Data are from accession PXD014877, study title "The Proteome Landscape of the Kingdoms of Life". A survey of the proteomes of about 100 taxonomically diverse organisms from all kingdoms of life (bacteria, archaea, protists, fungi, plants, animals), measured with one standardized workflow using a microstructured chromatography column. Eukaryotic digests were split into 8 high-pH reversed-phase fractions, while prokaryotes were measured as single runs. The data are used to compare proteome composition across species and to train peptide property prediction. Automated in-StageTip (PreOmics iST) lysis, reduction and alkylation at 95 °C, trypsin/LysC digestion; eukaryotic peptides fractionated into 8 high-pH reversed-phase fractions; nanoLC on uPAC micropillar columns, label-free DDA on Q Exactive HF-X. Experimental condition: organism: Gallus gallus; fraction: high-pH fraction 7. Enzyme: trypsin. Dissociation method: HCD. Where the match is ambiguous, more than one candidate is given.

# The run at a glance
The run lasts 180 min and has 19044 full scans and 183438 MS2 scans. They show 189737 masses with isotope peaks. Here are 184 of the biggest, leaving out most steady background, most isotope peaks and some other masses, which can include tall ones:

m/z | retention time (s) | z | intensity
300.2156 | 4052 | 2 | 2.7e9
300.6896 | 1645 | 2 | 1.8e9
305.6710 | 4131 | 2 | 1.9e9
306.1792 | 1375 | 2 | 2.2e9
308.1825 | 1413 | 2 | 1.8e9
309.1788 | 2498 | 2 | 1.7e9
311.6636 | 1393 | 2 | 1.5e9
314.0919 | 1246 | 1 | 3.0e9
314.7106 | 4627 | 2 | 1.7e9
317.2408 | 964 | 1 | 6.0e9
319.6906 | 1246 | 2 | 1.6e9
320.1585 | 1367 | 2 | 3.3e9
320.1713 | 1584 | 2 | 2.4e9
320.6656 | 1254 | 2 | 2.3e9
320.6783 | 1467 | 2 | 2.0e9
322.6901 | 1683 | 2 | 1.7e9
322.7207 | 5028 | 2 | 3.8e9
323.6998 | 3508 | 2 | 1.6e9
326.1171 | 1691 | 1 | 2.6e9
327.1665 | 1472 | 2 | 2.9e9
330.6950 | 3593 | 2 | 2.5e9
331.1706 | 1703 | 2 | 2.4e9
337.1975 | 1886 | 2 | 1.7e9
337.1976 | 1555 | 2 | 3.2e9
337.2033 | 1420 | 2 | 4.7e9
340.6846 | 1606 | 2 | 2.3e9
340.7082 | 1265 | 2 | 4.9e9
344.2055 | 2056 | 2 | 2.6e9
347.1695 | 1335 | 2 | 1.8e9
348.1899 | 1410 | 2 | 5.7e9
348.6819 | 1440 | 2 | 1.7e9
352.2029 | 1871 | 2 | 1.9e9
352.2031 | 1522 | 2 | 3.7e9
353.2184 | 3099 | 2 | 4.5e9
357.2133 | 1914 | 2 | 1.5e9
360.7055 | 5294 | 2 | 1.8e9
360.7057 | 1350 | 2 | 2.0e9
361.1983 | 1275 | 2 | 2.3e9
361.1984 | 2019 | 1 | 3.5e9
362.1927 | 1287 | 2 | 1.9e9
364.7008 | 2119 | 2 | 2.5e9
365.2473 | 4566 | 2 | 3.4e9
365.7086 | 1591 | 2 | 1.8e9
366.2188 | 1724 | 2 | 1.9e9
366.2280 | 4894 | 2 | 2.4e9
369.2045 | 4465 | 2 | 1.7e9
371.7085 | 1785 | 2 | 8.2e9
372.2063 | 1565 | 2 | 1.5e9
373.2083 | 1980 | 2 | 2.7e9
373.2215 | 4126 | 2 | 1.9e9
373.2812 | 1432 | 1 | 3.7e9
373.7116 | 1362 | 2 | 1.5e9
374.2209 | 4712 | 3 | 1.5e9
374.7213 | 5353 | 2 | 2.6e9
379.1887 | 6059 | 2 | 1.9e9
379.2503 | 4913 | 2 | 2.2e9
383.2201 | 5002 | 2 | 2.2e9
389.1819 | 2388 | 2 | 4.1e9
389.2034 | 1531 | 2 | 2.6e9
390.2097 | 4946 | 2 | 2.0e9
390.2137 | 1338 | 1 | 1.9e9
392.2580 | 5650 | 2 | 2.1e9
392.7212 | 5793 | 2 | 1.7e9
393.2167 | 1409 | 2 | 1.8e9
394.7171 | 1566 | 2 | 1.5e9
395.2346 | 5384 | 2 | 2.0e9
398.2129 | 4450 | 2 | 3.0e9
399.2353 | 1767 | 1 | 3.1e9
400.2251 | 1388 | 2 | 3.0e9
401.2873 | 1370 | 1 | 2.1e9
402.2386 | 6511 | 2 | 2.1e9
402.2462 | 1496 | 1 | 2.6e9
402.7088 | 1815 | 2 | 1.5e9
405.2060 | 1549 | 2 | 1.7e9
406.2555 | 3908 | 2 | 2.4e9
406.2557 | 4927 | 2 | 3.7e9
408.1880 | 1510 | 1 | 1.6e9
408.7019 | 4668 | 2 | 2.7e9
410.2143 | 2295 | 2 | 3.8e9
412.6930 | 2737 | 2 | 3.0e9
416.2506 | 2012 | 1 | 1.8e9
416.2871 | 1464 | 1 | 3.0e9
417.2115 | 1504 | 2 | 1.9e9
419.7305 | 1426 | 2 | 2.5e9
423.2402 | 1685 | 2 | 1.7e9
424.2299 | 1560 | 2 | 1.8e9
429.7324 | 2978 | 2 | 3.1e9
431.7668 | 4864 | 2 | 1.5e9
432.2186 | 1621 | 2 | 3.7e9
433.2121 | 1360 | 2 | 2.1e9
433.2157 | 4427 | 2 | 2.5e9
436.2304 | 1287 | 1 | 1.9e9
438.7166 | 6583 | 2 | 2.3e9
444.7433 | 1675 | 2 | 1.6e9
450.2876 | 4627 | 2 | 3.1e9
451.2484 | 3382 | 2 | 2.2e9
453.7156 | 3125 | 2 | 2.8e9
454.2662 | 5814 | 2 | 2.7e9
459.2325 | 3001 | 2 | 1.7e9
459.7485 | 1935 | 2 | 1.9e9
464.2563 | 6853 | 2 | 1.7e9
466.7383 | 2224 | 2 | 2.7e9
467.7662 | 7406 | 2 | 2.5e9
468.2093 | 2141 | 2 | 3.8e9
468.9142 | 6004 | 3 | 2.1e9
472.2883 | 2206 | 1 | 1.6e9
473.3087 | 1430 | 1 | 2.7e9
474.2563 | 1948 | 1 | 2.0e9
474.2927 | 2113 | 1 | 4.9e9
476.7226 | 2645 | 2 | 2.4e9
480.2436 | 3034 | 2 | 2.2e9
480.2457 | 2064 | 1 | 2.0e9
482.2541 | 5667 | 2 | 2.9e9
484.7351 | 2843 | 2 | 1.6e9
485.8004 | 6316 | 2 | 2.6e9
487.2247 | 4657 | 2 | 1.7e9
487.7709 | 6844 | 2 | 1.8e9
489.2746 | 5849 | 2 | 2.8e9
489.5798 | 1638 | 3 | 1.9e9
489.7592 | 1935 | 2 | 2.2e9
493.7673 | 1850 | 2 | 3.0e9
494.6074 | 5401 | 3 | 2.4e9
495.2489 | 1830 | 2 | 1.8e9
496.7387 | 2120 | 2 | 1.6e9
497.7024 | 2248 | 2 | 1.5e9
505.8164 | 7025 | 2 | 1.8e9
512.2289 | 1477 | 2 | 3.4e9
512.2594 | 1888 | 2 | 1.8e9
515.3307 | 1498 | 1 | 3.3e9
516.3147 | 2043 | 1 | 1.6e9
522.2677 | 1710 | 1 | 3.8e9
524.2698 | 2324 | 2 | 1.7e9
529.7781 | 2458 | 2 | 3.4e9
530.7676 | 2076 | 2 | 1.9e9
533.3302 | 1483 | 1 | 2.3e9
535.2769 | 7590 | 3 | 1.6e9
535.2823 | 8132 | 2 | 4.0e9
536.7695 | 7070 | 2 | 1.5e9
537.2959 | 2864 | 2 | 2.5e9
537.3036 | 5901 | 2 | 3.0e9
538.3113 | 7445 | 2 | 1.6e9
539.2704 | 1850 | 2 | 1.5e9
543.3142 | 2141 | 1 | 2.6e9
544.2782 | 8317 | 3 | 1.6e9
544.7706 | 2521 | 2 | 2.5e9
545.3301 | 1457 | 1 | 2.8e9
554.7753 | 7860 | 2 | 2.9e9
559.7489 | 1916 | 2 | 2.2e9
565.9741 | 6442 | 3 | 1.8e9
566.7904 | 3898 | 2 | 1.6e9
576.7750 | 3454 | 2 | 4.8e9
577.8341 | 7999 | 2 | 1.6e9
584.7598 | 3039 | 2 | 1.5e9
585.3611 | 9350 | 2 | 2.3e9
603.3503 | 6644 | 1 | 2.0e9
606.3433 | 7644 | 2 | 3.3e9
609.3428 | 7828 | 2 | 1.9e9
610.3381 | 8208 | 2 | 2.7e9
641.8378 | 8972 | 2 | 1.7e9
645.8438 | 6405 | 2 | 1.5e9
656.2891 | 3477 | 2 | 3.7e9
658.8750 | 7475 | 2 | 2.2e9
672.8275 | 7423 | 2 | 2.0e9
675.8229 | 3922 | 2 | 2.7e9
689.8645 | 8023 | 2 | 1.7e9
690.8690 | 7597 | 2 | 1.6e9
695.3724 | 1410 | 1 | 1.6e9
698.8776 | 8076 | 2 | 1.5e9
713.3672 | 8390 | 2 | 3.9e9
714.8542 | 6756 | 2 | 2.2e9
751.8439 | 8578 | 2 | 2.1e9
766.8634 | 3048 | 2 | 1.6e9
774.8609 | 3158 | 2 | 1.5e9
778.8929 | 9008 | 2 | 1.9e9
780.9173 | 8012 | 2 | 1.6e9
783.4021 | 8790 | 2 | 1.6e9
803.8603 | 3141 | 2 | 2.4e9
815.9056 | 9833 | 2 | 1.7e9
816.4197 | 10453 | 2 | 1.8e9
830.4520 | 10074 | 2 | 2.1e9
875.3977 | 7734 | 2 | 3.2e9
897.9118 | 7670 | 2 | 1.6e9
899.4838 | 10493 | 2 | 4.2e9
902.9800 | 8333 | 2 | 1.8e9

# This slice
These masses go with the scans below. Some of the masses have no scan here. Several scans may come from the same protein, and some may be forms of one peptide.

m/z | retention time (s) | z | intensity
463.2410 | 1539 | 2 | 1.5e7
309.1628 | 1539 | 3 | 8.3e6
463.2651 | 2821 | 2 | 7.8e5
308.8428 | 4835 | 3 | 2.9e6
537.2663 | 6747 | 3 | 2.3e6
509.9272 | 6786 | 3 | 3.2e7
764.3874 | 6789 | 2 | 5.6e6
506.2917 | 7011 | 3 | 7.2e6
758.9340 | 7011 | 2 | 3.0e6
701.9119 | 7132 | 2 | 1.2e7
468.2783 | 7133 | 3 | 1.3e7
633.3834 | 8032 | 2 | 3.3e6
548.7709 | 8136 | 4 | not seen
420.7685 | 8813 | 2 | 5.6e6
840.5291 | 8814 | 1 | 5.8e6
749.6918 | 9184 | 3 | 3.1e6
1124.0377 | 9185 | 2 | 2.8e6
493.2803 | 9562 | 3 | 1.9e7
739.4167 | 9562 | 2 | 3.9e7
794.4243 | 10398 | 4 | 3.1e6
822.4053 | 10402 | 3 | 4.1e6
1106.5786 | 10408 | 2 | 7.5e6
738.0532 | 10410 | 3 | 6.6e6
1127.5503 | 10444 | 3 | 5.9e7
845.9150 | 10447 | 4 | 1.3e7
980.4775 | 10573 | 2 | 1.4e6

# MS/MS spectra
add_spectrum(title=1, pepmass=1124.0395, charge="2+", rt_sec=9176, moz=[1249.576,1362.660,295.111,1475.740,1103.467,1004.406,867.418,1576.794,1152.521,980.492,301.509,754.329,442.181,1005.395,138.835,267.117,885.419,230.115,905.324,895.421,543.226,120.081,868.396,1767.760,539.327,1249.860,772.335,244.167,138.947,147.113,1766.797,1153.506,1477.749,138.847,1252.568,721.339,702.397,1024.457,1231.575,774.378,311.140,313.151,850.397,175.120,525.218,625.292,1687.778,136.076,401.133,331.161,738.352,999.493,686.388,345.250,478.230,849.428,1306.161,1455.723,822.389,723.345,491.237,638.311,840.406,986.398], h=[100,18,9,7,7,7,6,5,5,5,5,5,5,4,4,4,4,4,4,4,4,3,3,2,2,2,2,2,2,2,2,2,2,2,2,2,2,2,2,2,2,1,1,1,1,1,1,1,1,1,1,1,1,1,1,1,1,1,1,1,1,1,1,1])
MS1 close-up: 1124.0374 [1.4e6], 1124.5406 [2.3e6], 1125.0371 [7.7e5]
Peak assignments: y1+ +K (147.113), y3+ +VV (345.250), y8+ (895.421), y9+ +E (1024.457), y11+ +GA (1152.521), y12+ +P (1249.576), y12++ (625.292), y13+ +L (1362.660), y14+ +L (1475.740), y15+ +T (1576.794), b2+ +MY (295.111), b3+ +F (442.181), b4+ +T (543.226), b6+ +QT (772.335), b7+ +L (885.419), y12-H2O+ (1231.575), b4-H2O+ (525.218), b6-H2O+ (754.329), b7-H2O+ (867.418), b7-NH3+ (868.396), b8-H2O+ (980.492), a2+ (267.117), internal-TQ (230.115), internal-YF (311.140), internal-TQT-H2O (313.151), internal-TQT (331.161), internal-FTQT (478.230), imm. F (120.081), imm. Y (136.076)
Top hit: MYFTQTLLPGAEC[Carbamidomethyl]SSSEVVK [99%]

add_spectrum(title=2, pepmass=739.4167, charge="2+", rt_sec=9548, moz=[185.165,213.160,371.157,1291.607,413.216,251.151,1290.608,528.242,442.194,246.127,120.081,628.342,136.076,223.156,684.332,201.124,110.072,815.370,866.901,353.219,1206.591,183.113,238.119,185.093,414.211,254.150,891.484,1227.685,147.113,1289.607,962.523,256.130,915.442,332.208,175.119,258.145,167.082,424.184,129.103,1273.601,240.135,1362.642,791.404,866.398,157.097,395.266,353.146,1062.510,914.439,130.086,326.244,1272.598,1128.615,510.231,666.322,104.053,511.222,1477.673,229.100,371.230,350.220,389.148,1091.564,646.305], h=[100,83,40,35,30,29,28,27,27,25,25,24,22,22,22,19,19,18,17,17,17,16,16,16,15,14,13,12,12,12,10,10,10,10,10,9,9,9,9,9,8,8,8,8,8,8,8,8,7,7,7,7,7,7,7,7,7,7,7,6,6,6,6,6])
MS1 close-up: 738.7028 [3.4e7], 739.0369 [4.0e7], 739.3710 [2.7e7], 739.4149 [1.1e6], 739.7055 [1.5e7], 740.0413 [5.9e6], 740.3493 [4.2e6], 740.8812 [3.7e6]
Peak assignments: y1+ +K (147.113), y10+ (1128.615), y11+ +V (1227.685), b2+ +HL (251.151), b3+ +V (350.220), y1-H2O+ (129.103), y1-NH3+ (130.086), b3-H2O+ (332.208), a2+ (223.156), imm. H (110.072)
Top hit: HLVSPEVLDLLDK [50%]

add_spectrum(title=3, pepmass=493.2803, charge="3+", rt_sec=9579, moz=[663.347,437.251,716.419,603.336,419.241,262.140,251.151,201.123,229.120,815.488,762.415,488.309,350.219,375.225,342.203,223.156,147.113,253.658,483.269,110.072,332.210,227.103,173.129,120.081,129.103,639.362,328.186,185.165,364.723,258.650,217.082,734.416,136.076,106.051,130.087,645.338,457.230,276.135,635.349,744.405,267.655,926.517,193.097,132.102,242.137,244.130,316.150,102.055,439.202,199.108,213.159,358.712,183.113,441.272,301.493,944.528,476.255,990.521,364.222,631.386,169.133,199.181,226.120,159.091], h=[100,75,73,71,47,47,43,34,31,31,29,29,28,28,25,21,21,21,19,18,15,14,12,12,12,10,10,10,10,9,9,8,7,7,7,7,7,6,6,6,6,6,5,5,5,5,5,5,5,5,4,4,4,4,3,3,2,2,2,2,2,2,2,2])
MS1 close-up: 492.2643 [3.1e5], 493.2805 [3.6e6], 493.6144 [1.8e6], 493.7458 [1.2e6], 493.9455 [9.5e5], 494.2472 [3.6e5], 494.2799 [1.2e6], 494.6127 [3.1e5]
Peak assignments: y1+ +K (147.113), y2+ +D (262.140), y3+ +L (375.225), y4+ +L (488.309), y5+ +D (603.336), y6+ +L (716.419), y6++ (358.712), y7+ +V (815.488), y8+ +E (944.528), b2+ +HL (251.151), b3+ +V (350.219), b4+ +S (437.251), b5++ +P (267.655), b6+ +E (663.347), b7+ +V (762.415), b9+ +LD (990.521), y1-H2O+ (129.103), y1-NH3+ (130.087), y2-H2O+ (244.130), y8-H2O+ (926.517), b3-H2O+ (332.210), b4-H2O+ (419.241), b5-H2O++ (258.650), b6-H2O+ (645.338), b7-H2O+ (744.405), a2+ (223.156), a6+ (635.349), a7+ (734.416), internal-LV-CO (185.165), internal-PE-CO (199.108), internal-EV-CO (201.123), internal-LV (213.159), internal-PE (227.103), internal-EV (229.120), internal-VLD (328.186), internal-EVL (342.203), internal-VLDL (441.272), internal-EVLD (457.230), imm. E (102.055), imm. H (110.072)
Top hit: HLVSPEVLDLLDK [99%]

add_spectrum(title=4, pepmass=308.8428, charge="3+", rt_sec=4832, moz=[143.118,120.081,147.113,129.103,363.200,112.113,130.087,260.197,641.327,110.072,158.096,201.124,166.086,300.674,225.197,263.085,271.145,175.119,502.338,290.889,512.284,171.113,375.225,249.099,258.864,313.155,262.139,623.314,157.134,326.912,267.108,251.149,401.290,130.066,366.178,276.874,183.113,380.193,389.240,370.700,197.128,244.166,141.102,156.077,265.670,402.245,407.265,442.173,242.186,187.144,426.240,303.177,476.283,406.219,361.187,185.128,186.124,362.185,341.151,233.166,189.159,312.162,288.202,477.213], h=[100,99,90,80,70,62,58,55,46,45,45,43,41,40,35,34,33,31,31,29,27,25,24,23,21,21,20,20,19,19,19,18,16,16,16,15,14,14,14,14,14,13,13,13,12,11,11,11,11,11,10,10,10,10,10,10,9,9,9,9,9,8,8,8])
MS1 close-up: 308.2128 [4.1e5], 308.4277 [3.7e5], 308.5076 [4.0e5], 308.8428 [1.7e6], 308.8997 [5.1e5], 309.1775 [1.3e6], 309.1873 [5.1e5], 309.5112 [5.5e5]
Peak assignments: y1+ +K (147.113), y2+ +D (262.139), y3+ +L (375.225), y4+ +H (512.284), y5+ +E (641.327), y6++ +V (370.700), y7++ +A (406.219), b2+ +IA (185.128), y1-H2O+ (129.103), y1-NH3+ (130.087), y5-H2O+ (623.314), y5-H2O++ (312.162), y6-NH3++ (362.185), a2+ (157.134), internal-VEH (366.178), internal-EHL (380.193), imm. H (110.072)
Top hit: IAVEHLDK [95%]

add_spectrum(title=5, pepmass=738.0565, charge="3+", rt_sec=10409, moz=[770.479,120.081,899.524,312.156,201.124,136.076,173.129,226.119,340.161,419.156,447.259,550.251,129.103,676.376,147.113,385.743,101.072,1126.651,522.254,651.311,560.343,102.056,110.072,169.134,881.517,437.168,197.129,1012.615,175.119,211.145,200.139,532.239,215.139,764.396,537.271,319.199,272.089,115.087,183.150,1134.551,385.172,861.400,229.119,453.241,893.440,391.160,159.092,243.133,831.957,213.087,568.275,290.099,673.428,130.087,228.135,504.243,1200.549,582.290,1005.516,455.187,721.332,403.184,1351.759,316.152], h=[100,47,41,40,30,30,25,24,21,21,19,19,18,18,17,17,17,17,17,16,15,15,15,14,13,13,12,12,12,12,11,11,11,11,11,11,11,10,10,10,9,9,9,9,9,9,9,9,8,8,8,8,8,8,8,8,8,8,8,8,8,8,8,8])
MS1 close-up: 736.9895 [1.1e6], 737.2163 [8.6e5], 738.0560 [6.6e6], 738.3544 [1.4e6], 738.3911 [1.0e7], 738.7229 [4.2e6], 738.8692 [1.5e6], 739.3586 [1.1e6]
Peak assignments: y1+ +K (147.113), y3+ +TA (319.199), y4+ +Q (447.259), y5+ +I (560.343), y6+ +L (673.428), y7+ +P (770.479), y7++ (385.743), y8+ +E (899.524), y9+ +I (1012.615), y10+ +N (1126.651), y12+ +PQ (1351.759), y12++ (676.376), y15++ +PVD (831.957), b2+ +IS (201.124), b3+ +D (316.152), b4+ +S (403.184), b5+ +F (550.251), b8+ +PVD (861.400), b11+ +PQN (1200.549), y1-H2O+ (129.103), y1-NH3+ (130.087), y2-H2O+ (200.139), y8-H2O+ (881.517), b4-H2O+ (385.172), b5-H2O+ (532.239), a2+ (173.129), a5+ (522.254), internal-PV-CO (169.134), internal-PL-CO (183.150), internal-PV (197.129), internal-PL (211.145), internal-DP (213.087), internal-IE-CO (215.139), internal-PQ (226.119), internal-NI (228.135), internal-IE (243.133), internal-SDS-H2O (272.089), internal-SDS (290.099), internal-PVD (312.156), internal-PQN (340.161), internal-SDSF (437.168), internal-DPQN (455.187), internal-PVDPQ (537.271), internal-PQNIE (582.290), internal-PVDPQN (651.311), imm. Q (101.072), imm. E (102.056), imm. F (120.081)
Top hit: ISDSFPVDPQNIEPLIQTAK [99%]

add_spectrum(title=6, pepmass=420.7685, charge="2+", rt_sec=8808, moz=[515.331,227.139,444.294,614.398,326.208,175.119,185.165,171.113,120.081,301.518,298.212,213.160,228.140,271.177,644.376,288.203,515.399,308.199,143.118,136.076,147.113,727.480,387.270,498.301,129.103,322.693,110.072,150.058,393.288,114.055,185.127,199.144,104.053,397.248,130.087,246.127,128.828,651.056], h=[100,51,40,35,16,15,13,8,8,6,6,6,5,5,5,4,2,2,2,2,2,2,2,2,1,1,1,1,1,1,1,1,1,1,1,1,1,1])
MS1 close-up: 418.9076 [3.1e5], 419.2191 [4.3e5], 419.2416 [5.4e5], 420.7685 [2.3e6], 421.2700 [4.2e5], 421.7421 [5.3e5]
Peak assignments: y1+ +R (175.119), y2+ +I (288.203), y3+ +V (387.270), y4+ +G (444.294), y5+ +A (515.331), y6+ +V (614.398), y7+ +L (727.480), b1+ +[Acetyl]-A (114.055), b2+ +L (227.139), b3+ +V (326.208), b4+ +A (397.248), y2-NH3+ (271.177), y5-NH3+ (498.301), b3-H2O+ (308.199), a2+ (199.144), a3+ (298.212), internal-VA-CO (143.118), internal-VA (171.113), internal-LV-CO (185.165), internal-LV (213.160)
Top hit: [Acetyl]-ALVAGVIR [99%]

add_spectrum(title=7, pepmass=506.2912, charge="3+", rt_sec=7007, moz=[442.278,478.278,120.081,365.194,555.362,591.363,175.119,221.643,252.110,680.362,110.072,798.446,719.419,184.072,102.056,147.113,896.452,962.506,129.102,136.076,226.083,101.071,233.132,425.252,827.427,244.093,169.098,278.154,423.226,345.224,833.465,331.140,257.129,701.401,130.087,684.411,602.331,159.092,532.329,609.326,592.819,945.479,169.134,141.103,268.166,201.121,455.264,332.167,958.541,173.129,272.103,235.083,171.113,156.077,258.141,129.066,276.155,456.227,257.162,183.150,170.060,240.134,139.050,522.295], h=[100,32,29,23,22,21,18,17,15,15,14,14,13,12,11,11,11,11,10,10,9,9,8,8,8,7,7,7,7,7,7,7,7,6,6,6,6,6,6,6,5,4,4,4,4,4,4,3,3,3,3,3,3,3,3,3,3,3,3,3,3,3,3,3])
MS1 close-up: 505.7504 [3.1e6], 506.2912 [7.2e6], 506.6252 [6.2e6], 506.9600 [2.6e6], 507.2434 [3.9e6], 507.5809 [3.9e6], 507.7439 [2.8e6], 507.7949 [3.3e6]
Peak assignments: y1+ +R (175.119), y3+ +AV (345.224), y4+ +P (442.278), y4++ (221.643), y5+ +L (555.362), y6+ +E (684.411), y7+ +N (798.446), b2+ +NH (252.110), b3+ +L (365.194), b4+ +L (478.278), b5+ +L (591.363), b6+ +Q (719.419), b7+ +N (833.465), b8+ +E (962.506), y2-NH3+ (257.162), y4-NH3+ (425.252), b2-NH3+ (235.083), b8-NH3+ (945.479), internal-PA-CO (141.103), internal-PA (169.098), internal-AV (171.113), internal-NE-H2O (226.083), internal-NE (244.093), internal-PAV (268.166), imm. Q (101.071), imm. E (102.056), imm. H (110.072)
Top hit: NHLLLQNELPAVR [99%]

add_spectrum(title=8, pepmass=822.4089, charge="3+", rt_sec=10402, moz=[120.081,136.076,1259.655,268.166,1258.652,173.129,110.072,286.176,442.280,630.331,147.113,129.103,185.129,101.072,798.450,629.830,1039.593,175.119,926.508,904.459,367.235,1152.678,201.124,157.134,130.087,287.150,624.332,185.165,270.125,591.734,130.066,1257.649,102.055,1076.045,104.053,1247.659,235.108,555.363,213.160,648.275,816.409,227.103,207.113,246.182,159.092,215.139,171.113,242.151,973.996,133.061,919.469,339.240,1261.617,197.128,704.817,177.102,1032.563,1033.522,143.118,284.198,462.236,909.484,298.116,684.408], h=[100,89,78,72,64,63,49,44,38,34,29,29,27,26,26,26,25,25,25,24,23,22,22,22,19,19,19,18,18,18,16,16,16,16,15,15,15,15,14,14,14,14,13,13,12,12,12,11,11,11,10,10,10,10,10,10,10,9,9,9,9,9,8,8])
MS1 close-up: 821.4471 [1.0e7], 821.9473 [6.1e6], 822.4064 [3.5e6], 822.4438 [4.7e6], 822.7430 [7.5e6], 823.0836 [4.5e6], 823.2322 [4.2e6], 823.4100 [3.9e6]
Against scan 7, the neutral mass is about 948.35 Da heavier. Recurring here: that scan's y1+, y4+, y5+, y6+ and y7+.
Peak assignments: y1+ +R (175.119), y4+ +PAV (442.280), y5+ +L (555.363), y6+ +E (684.408), y7+ +N (798.450), y8+ +Q (926.508), y9+ +L (1039.593), y10+ +L (1152.678), y17++ (973.996), y19++ +GF (1076.045), y8-NH3+ (909.484), b10-H2O++ (591.734), b11-H2O++ (648.275), b12-H2O++ (704.817), a1+ (101.072), a2+ (287.150), p-H2O+++ (816.409), internal-PAV (268.166), imm. E (102.055), imm. H (110.072), imm. F (120.081), imm. W (159.092)
Top hit: QWGFDDEANHLLLQNELPAVR [99%]

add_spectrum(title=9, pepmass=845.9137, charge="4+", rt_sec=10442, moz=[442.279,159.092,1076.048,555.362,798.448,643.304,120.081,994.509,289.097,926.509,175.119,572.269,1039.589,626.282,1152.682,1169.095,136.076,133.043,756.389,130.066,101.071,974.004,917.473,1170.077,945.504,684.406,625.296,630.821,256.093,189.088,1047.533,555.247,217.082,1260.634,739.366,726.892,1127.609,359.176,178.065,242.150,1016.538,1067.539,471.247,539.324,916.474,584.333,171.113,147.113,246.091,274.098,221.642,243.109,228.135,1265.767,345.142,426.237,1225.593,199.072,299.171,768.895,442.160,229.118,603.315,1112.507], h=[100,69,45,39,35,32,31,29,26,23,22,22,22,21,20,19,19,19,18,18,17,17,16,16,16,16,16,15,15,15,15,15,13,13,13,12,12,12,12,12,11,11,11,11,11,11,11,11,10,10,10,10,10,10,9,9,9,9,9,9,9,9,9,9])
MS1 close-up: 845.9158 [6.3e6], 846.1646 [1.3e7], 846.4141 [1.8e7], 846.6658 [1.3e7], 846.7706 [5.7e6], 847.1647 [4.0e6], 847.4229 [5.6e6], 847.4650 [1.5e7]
Against scan 8, the neutral mass is about 915.42 Da heavier. Shared peaks include scan 8's y5+, y6+, y7+, y8+, y9+, y10+, y17++ and y19++.
Peak assignments: y1+ +R (175.119), y4+ +PAV (442.279), y4++ (221.642), y5+ +L (555.362), y6+ +E (684.406), y7+ +N (798.448), y8+ +Q (926.509), y9+ +L (1039.589), y10+ +L (1152.682), y11+ +L (1265.767), y17++ (974.004), y18++ +F (1047.533), y19++ +G (1076.048), y20++ +W (1169.095), b2+ +DT (217.082), b4+ +GA (345.142), b6+ +NL (572.269), b7+ +A (643.304), b8+ +I (756.389), y19-NH3++ (1067.539), b2-H2O+ (199.072), b3-H2O+ (256.093), b5-NH3+ (442.160), b6-NH3+ (555.247), b7-H2O+ (625.296), b7-NH3+ (626.282), b8-NH3+ (739.366), a2+ (189.088), internal-AV (171.113), internal-NL (228.135), internal-LQ (242.150), internal-QN (243.109), internal-C[Carbamidomethyl]Q (289.097), internal-ANL (299.171), imm. Q (101.071), imm. F (120.081), imm. C(cam) (133.043), imm. W (159.092)
Top hit: DTGANLAIC[Carbamidomethyl]QWGFDDEANHLLLQNELPAVR [99%]

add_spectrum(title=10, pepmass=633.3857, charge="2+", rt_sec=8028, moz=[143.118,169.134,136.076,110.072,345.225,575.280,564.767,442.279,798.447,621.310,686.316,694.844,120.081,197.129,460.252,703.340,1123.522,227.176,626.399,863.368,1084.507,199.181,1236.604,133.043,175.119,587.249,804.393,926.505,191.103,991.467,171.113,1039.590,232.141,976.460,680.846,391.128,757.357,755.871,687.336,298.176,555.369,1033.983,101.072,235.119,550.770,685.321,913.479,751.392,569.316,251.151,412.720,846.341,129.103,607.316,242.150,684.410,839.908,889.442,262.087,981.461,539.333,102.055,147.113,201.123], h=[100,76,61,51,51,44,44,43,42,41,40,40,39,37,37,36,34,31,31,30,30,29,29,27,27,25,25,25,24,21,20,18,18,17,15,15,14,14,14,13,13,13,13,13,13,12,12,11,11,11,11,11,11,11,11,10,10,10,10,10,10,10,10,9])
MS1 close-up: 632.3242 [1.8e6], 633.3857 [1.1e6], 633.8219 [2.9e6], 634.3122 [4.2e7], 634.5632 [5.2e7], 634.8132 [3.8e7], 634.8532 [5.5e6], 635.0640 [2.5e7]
Compared with scan 7, the neutral mass is about 251.09 Da lighter. Shared peaks include scan 7's y1+, y3+, y4+, y6+ and y7+. Shifted by that mass: scan 7's b4+ to 227.176 (b2+ here).
Peak assignments: y1+ +R (175.119), y3+ +AV (345.225), y4+ +P (442.279), y6+ +EL (684.410), y7+ +N (798.447), y8+ +Q (926.505), y9+ +L (1039.590), b2+ +LL (227.176), a2+ (199.181), imm. Q (101.072), imm. E (102.055)
Top hit: LLLQNELPAVR [90%]

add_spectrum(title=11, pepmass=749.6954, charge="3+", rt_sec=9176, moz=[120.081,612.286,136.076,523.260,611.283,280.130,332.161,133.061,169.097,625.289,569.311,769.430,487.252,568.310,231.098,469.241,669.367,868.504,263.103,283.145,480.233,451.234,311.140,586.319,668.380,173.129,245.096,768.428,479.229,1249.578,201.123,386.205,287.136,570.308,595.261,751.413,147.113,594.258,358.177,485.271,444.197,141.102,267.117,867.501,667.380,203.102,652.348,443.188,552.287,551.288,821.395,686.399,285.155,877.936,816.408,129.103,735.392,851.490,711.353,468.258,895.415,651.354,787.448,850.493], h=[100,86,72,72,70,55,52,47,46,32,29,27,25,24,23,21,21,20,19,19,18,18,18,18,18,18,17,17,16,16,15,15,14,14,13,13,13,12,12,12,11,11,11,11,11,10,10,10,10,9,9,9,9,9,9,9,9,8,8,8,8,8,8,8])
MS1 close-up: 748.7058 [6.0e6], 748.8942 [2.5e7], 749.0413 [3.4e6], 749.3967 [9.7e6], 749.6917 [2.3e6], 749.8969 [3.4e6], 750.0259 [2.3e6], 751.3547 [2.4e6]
Same neutral mass as scan 1, in a different charge state and at about the same time. The peaks in common include scan 1's y1+, y8+, y12+ and y12++.
Peak assignments: y1+ +K (147.113), y3++ +VV (173.129), y7+ (735.392), y8+ +C[Carbamidomethyl] (895.415), y12+ (1249.578), y12++ (625.289), y1-H2O+ (129.103), a2+ (267.117), imm. F (120.081), imm. Y (136.076)
Top hit: MYFTQTLLPGAEC[Carbamidomethyl]SSSEVVK [90%]

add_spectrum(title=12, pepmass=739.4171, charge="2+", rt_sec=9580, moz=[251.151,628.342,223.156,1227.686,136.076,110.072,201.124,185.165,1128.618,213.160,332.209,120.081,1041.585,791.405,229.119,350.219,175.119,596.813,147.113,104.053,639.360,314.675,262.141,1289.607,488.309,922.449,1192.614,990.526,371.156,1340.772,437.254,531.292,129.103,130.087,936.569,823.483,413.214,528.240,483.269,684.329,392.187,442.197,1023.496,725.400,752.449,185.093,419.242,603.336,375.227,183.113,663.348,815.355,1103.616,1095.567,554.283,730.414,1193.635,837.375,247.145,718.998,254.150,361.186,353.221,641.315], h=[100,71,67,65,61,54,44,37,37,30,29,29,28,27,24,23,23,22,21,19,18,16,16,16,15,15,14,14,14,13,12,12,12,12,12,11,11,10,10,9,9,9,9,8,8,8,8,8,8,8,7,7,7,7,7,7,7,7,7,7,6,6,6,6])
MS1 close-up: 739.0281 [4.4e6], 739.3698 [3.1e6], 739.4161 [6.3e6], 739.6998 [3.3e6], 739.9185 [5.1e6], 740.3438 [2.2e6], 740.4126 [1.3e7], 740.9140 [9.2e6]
The same neutral mass as scan 3, in a different charge state and at about the same time. The peaks in common include scan 3's b4+, b6+, b9+, y1+, y2+, y3+, y4+ and y5+.
Peak assignments: y1+ +K (147.113), y2+ +D (262.141), y3+ +L (375.227), y4+ +L (488.309), y5+ +D (603.336), y9+ (1041.585), y10+ +S (1128.618), y11+ +V (1227.686), y12+ +L (1340.772), b2+ +HL (251.151), b3+ +V (350.219), b4+ +S (437.254), b6+ +PE (663.348), b9+ +VLD (990.526), b10+ +L (1103.616), y1-H2O+ (129.103), y1-NH3+ (130.087), b3-H2O+ (332.209), b4-H2O+ (419.242), a2+ (223.156), p-H2O++ (730.414), internal-SP (185.093), internal-LV-CO (185.165), internal-EV-CO (201.124), internal-LV (213.160), internal-EV (229.119), internal-PEVLD (554.283), imm. H (110.072)
Top hit: HLVSPEVLDLLDK [99%]

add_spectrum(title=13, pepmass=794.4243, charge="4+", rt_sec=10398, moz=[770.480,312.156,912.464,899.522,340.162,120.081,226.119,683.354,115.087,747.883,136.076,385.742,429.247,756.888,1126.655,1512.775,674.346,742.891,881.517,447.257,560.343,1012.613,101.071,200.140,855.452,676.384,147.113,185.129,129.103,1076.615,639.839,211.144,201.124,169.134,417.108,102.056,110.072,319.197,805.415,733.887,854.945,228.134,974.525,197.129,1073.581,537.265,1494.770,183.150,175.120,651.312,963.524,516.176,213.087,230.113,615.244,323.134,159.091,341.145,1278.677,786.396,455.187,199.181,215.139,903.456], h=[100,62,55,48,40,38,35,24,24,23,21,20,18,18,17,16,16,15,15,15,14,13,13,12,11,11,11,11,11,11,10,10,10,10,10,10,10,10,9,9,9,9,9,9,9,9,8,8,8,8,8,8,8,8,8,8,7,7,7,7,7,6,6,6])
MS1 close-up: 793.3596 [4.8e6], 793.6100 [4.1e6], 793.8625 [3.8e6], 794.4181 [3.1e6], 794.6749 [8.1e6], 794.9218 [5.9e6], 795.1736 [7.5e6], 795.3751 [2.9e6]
Peak assignments: y1+ +K (147.113), y3+ +TA (319.197), y4+ +Q (447.257), y5+ +I (560.343), y7+ +PL (770.480), y7++ (385.742), y8+ +E (899.522), y9+ +I (1012.613), y10+ +N (1126.655), y12++ +PQ (676.384), b2+ +IA (185.129), b8+ (963.524), b9+ +I (1076.615), b11+ +SD (1278.677), b11++ (639.839), b12++ +S (683.354), b13+ +F (1512.775), b13++ (756.888), b14++ +P (805.415), b15++ +V (854.945), b16++ +D (912.464), y1-H2O+ (129.103), y2-H2O+ (200.140), y2-NH3+ (201.124), y4-H2O+ (429.247), y8-H2O+ (881.517), b12-H2O++ (674.346), b13-H2O+ (1494.770), b13-H2O++ (747.883), b16-H2O++ (903.456), internal-PV-CO (169.134), internal-PL-CO (183.150), internal-PV (197.129), internal-PL (211.144), internal-DP (213.087), internal-PQ (226.119), internal-NI (228.134), internal-QT (230.113), internal-PVD (312.156), internal-PQN (340.162), internal-DPQ (341.145), internal-DPQN (455.187), internal-PVDPQ (537.265), internal-PVDPQN (651.312), imm. Q (101.071), imm. E (102.056), imm. H (110.072), imm. F (120.081), b15++ 13C (855.452)
Top hit: IAVEHLDK[Carbamidomethyl]ISDSFPVDPQNIEPLIQTAK [45%] / IAVEH[Carbamidomethyl]LDKISDSFPVDPQNIEPLIQTAK [20%]

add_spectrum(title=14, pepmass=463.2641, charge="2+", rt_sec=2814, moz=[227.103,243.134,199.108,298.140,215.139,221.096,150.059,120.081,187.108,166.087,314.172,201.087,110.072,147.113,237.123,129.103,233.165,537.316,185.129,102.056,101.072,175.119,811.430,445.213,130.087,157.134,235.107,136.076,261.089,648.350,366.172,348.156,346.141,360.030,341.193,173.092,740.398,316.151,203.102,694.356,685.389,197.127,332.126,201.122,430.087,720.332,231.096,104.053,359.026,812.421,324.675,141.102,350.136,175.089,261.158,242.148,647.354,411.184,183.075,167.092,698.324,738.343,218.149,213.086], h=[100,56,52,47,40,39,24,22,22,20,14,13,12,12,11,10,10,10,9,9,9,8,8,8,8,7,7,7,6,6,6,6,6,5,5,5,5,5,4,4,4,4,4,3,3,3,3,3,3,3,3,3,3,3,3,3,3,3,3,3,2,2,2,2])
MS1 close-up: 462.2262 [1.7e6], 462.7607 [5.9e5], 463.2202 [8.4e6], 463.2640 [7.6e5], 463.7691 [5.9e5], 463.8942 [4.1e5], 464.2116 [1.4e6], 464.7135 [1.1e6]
Peak assignments: none
Top hit: no confident match

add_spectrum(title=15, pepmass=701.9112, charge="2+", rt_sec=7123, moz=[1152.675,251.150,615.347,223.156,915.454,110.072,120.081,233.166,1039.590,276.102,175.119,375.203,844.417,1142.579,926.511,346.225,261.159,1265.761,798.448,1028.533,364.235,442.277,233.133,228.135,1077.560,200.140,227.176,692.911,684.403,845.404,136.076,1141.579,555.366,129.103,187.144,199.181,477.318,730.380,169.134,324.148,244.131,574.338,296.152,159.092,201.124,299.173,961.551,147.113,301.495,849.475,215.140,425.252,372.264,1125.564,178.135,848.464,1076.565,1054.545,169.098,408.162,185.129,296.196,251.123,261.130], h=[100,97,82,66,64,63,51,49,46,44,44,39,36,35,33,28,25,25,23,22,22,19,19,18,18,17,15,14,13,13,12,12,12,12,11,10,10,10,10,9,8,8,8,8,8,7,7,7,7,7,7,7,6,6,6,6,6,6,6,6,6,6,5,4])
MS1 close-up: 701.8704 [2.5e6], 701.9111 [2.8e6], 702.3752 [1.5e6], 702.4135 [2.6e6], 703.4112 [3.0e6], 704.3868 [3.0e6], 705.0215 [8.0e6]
Against scan 7, the neutral mass is about 114.04 Da lighter. Shared peaks include scan 7's y1+, y4+, y5+, y6+ and y7+. Moved by the same mass: that scan's b3+ to 251.150 (b2+ here), b4+ to 364.235 (b3+ here), b5+ to 477.318 (b4+ here), b8+ to 848.464 (b7+ here).
Peak assignments: y1+ +R (175.119), y4+ +PAV (442.277), y5+ +L (555.366), y6+ +E (684.403), y7+ +N (798.448), y8+ +Q (926.511), y9+ +L (1039.590), y10+ +L (1152.675), y11+ +L (1265.761), b2+ +HL (251.150), b3+ +L (364.235), b4+ +L (477.318), b7+ +QNE (848.464), b8+ +L (961.551), y4-NH3+ (425.252), b3-H2O+ (346.225), a2+ (223.156), p-H2O++ (692.911), internal-PA (169.098), internal-LL-CO (199.181), internal-LL (227.176), imm. H (110.072)
Top hit: HLLLQNELPAVR [99%]

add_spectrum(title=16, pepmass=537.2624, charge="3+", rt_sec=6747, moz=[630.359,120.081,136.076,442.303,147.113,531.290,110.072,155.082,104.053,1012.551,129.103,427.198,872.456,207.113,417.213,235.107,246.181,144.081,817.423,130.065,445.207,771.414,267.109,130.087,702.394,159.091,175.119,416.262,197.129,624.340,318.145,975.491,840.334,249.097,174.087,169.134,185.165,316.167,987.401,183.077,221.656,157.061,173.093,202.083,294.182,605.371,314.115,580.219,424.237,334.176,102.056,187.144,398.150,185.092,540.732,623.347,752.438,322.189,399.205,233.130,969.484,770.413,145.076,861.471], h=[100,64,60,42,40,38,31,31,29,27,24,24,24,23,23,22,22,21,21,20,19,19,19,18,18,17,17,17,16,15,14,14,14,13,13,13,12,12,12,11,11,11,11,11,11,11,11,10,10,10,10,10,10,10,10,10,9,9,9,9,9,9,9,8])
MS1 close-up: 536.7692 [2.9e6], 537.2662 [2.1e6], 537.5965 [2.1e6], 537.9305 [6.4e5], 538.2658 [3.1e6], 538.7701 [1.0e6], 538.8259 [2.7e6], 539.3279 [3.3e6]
Peak assignments: y1+ +K (147.113), y2+ +V (246.181), y4+ +PV (442.303), y4++ (221.656), y5+ +Y (605.371), y6+ +F (752.438), y8+ +PY (1012.551), y1-H2O+ (129.103), y1-NH3+ (130.087), b2-H2O+ (183.077), b3-H2O+ (314.115), b5-H2O+ (580.219), b7-H2O+ (840.334), b8-H2O+ (987.401), a1+ (102.056), a2+ (173.093), internal-MEH (398.150), imm. M (104.053), imm. H (110.072), imm. F (120.081), imm. Y (136.076)
Top hit: EAMEHPYFYPVVK [99%]

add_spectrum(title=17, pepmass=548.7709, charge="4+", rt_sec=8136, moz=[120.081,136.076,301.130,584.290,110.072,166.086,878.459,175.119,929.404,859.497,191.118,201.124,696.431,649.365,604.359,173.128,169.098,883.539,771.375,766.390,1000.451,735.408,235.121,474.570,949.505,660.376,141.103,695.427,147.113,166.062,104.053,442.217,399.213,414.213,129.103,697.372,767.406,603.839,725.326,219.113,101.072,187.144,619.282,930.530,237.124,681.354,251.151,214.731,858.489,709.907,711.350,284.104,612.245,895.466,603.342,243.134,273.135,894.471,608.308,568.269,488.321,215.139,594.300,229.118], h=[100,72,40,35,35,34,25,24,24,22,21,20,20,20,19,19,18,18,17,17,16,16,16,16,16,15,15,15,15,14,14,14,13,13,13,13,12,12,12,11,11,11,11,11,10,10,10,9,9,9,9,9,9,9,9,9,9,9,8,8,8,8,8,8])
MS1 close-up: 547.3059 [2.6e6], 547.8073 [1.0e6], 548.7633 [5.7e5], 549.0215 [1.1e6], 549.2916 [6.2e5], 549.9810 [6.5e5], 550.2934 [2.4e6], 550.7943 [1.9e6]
Peak assignments: y1+ +R (175.119), y3+ +HS (399.213), y5+ +GQ (584.290), y6+ +L (697.372), y10++ (594.300), y11+++ +H (442.217), y12++ +P (711.350), y12+++ (474.570), b2+ +YH (301.130), b3+ +I (414.213), b6+ +ELD (771.375), a2+ (273.135), internal-PHFN[Deamidated]D (612.245), internal-PHFN[Deamidated]DI (725.326), imm. Q (101.072), imm. H (110.072), imm. F (120.081), imm. Y (136.076)
Top hit: YHIELDPHFN[Deamidated]DILGQHSR [90%]

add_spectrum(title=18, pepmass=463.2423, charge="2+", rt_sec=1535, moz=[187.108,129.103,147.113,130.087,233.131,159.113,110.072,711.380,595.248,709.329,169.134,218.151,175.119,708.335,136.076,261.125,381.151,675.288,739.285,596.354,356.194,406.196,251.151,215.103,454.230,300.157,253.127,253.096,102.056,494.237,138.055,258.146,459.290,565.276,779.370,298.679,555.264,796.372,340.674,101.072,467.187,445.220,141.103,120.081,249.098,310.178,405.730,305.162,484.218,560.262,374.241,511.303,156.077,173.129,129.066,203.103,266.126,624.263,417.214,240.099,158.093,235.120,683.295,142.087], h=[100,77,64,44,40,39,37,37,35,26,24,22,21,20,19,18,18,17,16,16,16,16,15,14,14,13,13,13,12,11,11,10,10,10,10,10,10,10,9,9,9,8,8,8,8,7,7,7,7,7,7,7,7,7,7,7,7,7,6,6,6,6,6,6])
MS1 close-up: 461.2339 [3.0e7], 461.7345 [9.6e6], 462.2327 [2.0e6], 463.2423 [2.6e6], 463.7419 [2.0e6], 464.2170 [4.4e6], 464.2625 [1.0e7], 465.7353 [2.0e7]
Peak assignments: y1+ +K (147.113), y2+ +A (218.151), y4+ +QI (459.290), y5+ +H (596.354), y5++ (298.679), y6+ +D (711.380), y6++ (356.194), y7++ +V (405.730), b2+ +DV (215.103), b4+ +DH (467.187), b5+ +Q (595.248), b6+ +I (708.335), b7+ +A (779.370), y1-H2O+ (129.103), y1-NH3+ (130.087), a2+ (187.108), internal-HQ (266.126), internal-DHQ (381.151), internal-DHQI (494.237), imm. Q (101.072), imm. H (110.072)
Top hit: DVDHQIAK [99%]

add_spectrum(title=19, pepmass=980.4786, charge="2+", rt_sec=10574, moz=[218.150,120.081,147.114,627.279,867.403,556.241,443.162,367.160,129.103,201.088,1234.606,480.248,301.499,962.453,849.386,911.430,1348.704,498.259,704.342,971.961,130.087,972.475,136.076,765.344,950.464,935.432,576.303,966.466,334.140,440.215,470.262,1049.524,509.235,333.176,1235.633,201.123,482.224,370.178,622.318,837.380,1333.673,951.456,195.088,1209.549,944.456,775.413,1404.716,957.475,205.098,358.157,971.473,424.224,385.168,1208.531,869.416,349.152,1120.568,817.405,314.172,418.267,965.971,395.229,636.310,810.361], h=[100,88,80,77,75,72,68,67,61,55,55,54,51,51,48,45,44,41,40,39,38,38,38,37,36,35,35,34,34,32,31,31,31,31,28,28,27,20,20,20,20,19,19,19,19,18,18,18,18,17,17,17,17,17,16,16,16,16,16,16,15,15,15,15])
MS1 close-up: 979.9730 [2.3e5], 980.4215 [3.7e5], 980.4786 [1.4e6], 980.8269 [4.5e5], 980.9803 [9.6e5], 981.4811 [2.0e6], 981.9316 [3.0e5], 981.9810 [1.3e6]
Peak assignments: y7+ (837.380), y8+ +L (950.464), y9+ +V (1049.524), y10+ +A (1120.568), y11+ +N (1234.606), y12+ +V (1333.673), y13+ +A (1404.716), b4+ (443.162), b5+ +I (556.241), b6+ +A (627.279), b9+ +VNA (911.430), p-H2O++ (971.473), p-NH3++ (971.961), internal-AEI (314.172)
Top hit: [Gln->pyro-Glu]-QMAEIAVNAVLTVADM[Oxidation]ER [90%]

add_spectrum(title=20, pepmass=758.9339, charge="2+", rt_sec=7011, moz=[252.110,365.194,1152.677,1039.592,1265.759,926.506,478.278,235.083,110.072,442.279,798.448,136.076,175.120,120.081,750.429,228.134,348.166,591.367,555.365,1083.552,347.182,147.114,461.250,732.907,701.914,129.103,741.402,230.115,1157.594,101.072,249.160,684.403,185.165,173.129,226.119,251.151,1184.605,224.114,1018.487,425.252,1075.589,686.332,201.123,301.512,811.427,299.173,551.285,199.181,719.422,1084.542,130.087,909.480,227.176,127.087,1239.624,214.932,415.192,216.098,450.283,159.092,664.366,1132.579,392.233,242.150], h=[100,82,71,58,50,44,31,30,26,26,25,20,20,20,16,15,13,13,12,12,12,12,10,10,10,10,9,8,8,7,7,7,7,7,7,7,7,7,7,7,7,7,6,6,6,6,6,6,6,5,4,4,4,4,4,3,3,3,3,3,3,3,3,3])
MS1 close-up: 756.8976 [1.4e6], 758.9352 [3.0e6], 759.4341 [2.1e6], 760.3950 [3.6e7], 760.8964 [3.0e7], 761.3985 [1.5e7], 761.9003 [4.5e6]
The same neutral mass as scan 7, at another charge and at about the same time. The peaks in common include scan 7's b4+, b5+, b6+, y1+, y4+, y5+, y6+ and y7+.
Peak assignments: y1+ +R (175.120), y4+ +PAV (442.279), y5+ +L (555.365), y6+ +E (684.403), y7+ +N (798.448), y8+ +Q (926.506), y9+ +L (1039.592), y10+ +L (1152.677), y11+ +L (1265.759), y12++ +H (701.914), b2+ +NH (252.110), b3+ +L (365.194), b4+ +L (478.278), b5+ +L (591.367), b6+ +Q (719.422), b9+ +NEL (1075.589), y4-NH3+ (425.252), y8-NH3+ (909.480), b2-NH3+ (235.083), b3-H2O+ (347.182), b3-NH3+ (348.166), b4-NH3+ (461.250), a2+ (224.114), a4+ (450.283), p-NH3++ (750.429), internal-LL-CO (199.181), internal-LL (227.176), internal-LQ (242.150), internal-HL (251.151), imm. Q (101.072), imm. H (110.072)
Top hit: NHLLLQNELPAVR [99%]

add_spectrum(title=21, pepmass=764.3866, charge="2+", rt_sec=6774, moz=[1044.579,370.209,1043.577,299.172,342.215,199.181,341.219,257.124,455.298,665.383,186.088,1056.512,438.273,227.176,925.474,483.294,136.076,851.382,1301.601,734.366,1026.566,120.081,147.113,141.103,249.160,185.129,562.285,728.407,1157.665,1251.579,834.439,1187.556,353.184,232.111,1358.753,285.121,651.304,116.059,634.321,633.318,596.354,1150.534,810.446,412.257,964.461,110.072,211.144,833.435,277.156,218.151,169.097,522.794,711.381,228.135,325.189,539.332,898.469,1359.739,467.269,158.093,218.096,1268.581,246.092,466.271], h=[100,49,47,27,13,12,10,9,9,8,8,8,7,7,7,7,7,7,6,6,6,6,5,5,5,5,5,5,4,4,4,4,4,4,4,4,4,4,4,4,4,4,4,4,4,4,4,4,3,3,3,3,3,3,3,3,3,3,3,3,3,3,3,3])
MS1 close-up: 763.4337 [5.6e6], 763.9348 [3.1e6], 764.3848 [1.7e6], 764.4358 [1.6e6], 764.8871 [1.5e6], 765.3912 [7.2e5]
Compared with scan 18, the neutral mass is about 602.29 Da heavier. Shared peaks include scan 18's y1+, y2+, y5+ and y6+.
Peak assignments: y1+ +K (147.113), y2+ +A (218.151), y5+ +HQI (596.354), y6+ +D (711.381), y7+ +V (810.446), y8+ +D (925.474), y9+ +M (1056.512), y10+ +M (1187.556), y11+ +N (1301.601), y11++ (651.304), b2+ +IL (227.176), b3+ +N (341.219), a2+ (199.181), imm. H (110.072)
Top hit: ILNMMDVDHQIAK [99%]

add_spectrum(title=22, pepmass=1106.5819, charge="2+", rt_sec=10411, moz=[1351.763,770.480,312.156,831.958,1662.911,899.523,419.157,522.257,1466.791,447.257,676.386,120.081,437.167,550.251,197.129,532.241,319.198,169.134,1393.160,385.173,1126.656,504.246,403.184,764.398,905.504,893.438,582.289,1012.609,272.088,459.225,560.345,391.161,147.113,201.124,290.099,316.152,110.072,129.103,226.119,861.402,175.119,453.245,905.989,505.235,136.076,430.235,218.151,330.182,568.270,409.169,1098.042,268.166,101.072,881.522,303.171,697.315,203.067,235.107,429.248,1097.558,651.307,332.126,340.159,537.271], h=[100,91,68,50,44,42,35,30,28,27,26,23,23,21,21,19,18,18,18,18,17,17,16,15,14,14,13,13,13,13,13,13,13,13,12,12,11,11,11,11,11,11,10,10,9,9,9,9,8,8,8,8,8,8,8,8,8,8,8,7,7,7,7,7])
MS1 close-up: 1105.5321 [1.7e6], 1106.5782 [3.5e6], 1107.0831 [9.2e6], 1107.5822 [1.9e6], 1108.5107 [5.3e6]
The same neutral mass as scan 5, at another charge and at about the same time. Recurring here: that scan's y5+, y7+, y8+, y9+, y10+, y12+, y12++ and y15++.
Peak assignments: y1+ +K (147.113), y2+ +A (218.151), y3+ +T (319.198), y4+ +Q (447.257), y5+ +I (560.345), y7+ +PL (770.480), y8+ +E (899.523), y9+ +I (1012.609), y10+ +N (1126.656), y12+ +PQ (1351.763), y12++ (676.386), y13+ +D (1466.791), y15+ +PV (1662.911), y15++ (831.958), b2+ +IS (201.124), b3+ +D (316.152), b4+ +S (403.184), b5+ +F (550.251), b8+ +PVD (861.402), y1-H2O+ (129.103), y4-H2O+ (429.248), y4-NH3+ (430.235), b4-H2O+ (385.173), b5-H2O+ (532.241), a5+ (522.257), internal-PV-CO (169.134), internal-PV (197.129), internal-SD (203.067), internal-PQ (226.119), internal-SF (235.107), internal-SDS-H2O (272.088), internal-SDS (290.099), internal-PVD (312.156), internal-SDSF (437.167), internal-PQNI (453.245), internal-FPVD (459.225), internal-PVDPQ (537.271), internal-PQNIE (582.289), internal-PVDPQN (651.307), imm. Q (101.072), imm. F (120.081)
Top hit: ISDSFPVDPQNIEPLIQTAK [99%]

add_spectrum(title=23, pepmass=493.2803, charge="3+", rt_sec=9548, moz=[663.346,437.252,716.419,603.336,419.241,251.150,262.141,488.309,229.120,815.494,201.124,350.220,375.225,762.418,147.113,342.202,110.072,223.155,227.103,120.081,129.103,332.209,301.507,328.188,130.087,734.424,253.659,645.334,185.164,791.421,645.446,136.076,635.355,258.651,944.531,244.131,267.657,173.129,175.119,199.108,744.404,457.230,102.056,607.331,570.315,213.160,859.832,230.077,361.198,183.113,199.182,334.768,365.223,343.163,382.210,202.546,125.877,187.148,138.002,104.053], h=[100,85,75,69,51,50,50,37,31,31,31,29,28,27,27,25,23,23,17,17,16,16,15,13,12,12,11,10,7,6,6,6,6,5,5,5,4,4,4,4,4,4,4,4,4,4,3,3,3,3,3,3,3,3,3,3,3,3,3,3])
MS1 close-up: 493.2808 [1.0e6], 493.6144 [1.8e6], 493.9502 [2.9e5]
The same precursor as scan 3. Shared peaks include that scan's y1+, y2+, y3+, y4+, y5+, y6+, y7+ and y8+.
Peak assignments: y1+ +K (147.113), y2+ +D (262.141), y3+ +L (375.225), y4+ +L (488.309), y5+ +D (603.336), y6+ +L (716.419), y7+ +V (815.494), y8+ +E (944.531), b2+ +HL (251.150), b3+ +V (350.220), b4+ +S (437.252), b5++ +P (267.657), b6+ +E (663.346), b7+ +V (762.418), y1-H2O+ (129.103), y1-NH3+ (130.087), y2-H2O+ (244.131), b3-H2O+ (332.209), b4-H2O+ (419.241), b5-H2O++ (258.651), b6-H2O+ (645.334), b7-H2O+ (744.404), a2+ (223.155), a6+ (635.355), a7+ (734.424), internal-LV-CO (185.164), internal-PE-CO (199.108), internal-EV-CO (201.124), internal-LV (213.160), internal-PE (227.103), internal-EV (229.120), internal-VLD (328.188), internal-EVL (342.202), internal-EVLD (457.230), imm. E (102.056), imm. H (110.072)
Top hit: HLVSPEVLDLLDK [99%]

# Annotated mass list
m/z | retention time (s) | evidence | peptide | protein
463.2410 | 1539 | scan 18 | DVDHQIAK | CCT5
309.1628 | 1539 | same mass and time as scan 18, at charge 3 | DVDHQIAK | CCT5
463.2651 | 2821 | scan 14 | no label | -
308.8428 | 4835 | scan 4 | IAVEHLDK | CCT5
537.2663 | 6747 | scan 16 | EAMEHPYFYPVVK | Casein kinase II subunit alpha' (P21869) (or a close relative)
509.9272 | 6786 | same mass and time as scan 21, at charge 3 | ILNMMDVDHQIAK | CCT5
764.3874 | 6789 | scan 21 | ILNMMDVDHQIAK | CCT5
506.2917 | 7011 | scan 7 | NHLLLQNELPAVR | CCT5
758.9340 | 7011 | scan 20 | NHLLLQNELPAVR | CCT5
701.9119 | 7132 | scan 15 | HLLLQNELPAVR | CCT5
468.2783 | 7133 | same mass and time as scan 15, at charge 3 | HLLLQNELPAVR | CCT5
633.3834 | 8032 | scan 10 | LLLQNELPAVR | CCT5
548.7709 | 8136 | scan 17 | YHIELDPHFN[Deamidated]DILGQHSR | Casein kinase II subunit alpha' (P21869)
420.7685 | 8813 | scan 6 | [Acetyl]-ALVAGVIR | MLH1
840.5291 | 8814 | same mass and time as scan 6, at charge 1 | [Acetyl]-ALVAGVIR | MLH1
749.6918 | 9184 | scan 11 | MYFTQTLLPGAEC[Carbamidomethyl]SSSEVVK | MLH1
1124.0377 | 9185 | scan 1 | MYFTQTLLPGAEC[Carbamidomethyl]SSSEVVK | MLH1
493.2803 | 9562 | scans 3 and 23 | HLVSPEVLDLLDK | Casein kinase II subunit alpha' (P21869)
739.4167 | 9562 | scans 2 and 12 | HLVSPEVLDLLDK | Casein kinase II subunit alpha' (P21869)
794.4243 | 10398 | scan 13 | IAVEHLDK[Carbamidomethyl]ISDSFPVDPQNIEPLIQTAK (only a guess) | CCT5, if the peptide is right
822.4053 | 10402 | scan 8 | QWGFDDEANHLLLQNELPAVR | CCT5
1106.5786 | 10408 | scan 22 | ISDSFPVDPQNIEPLIQTAK | CCT5
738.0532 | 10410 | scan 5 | ISDSFPVDPQNIEPLIQTAK | CCT5
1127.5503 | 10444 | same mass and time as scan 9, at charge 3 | DTGANLAIC[Carbamidomethyl]QWGFDDEANHLLLQNELPAVR | CCT5
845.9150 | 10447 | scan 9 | DTGANLAIC[Carbamidomethyl]QWGFDDEANHLLLQNELPAVR | CCT5
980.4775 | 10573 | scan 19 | [Gln->pyro-Glu]-QMAEIAVNAVLTVADM[Oxidation]ER | CCT5

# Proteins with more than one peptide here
- Scans 1, 6 and 11: 2 peptides of DNA mismatch repair protein MLH1 (MLH1, A0A1D5P146). These scans cover residues 2-9 and 342-361 of its 757 residues.
- Scans 3, 12, 16, 17 and 23: 3 peptides of Casein kinase II subunit alpha' (P21869). These scans cover residues 262-279, 292-304 and 318-330 of its 350 residues. 1 of the peptides could also come from a close relative. Scan 2 may belong here too.
- Scans 4, 5, 7, 8, 9, 10, 15, 18, 19, 20, 21 and 22: 10 peptides of T-complex protein 1 subunit epsilon (CCT5, Q5F411). These scans cover residues 77-89, 143-170, 184-201 and 294-323 of its 541 residues. Scan 13 may belong here too.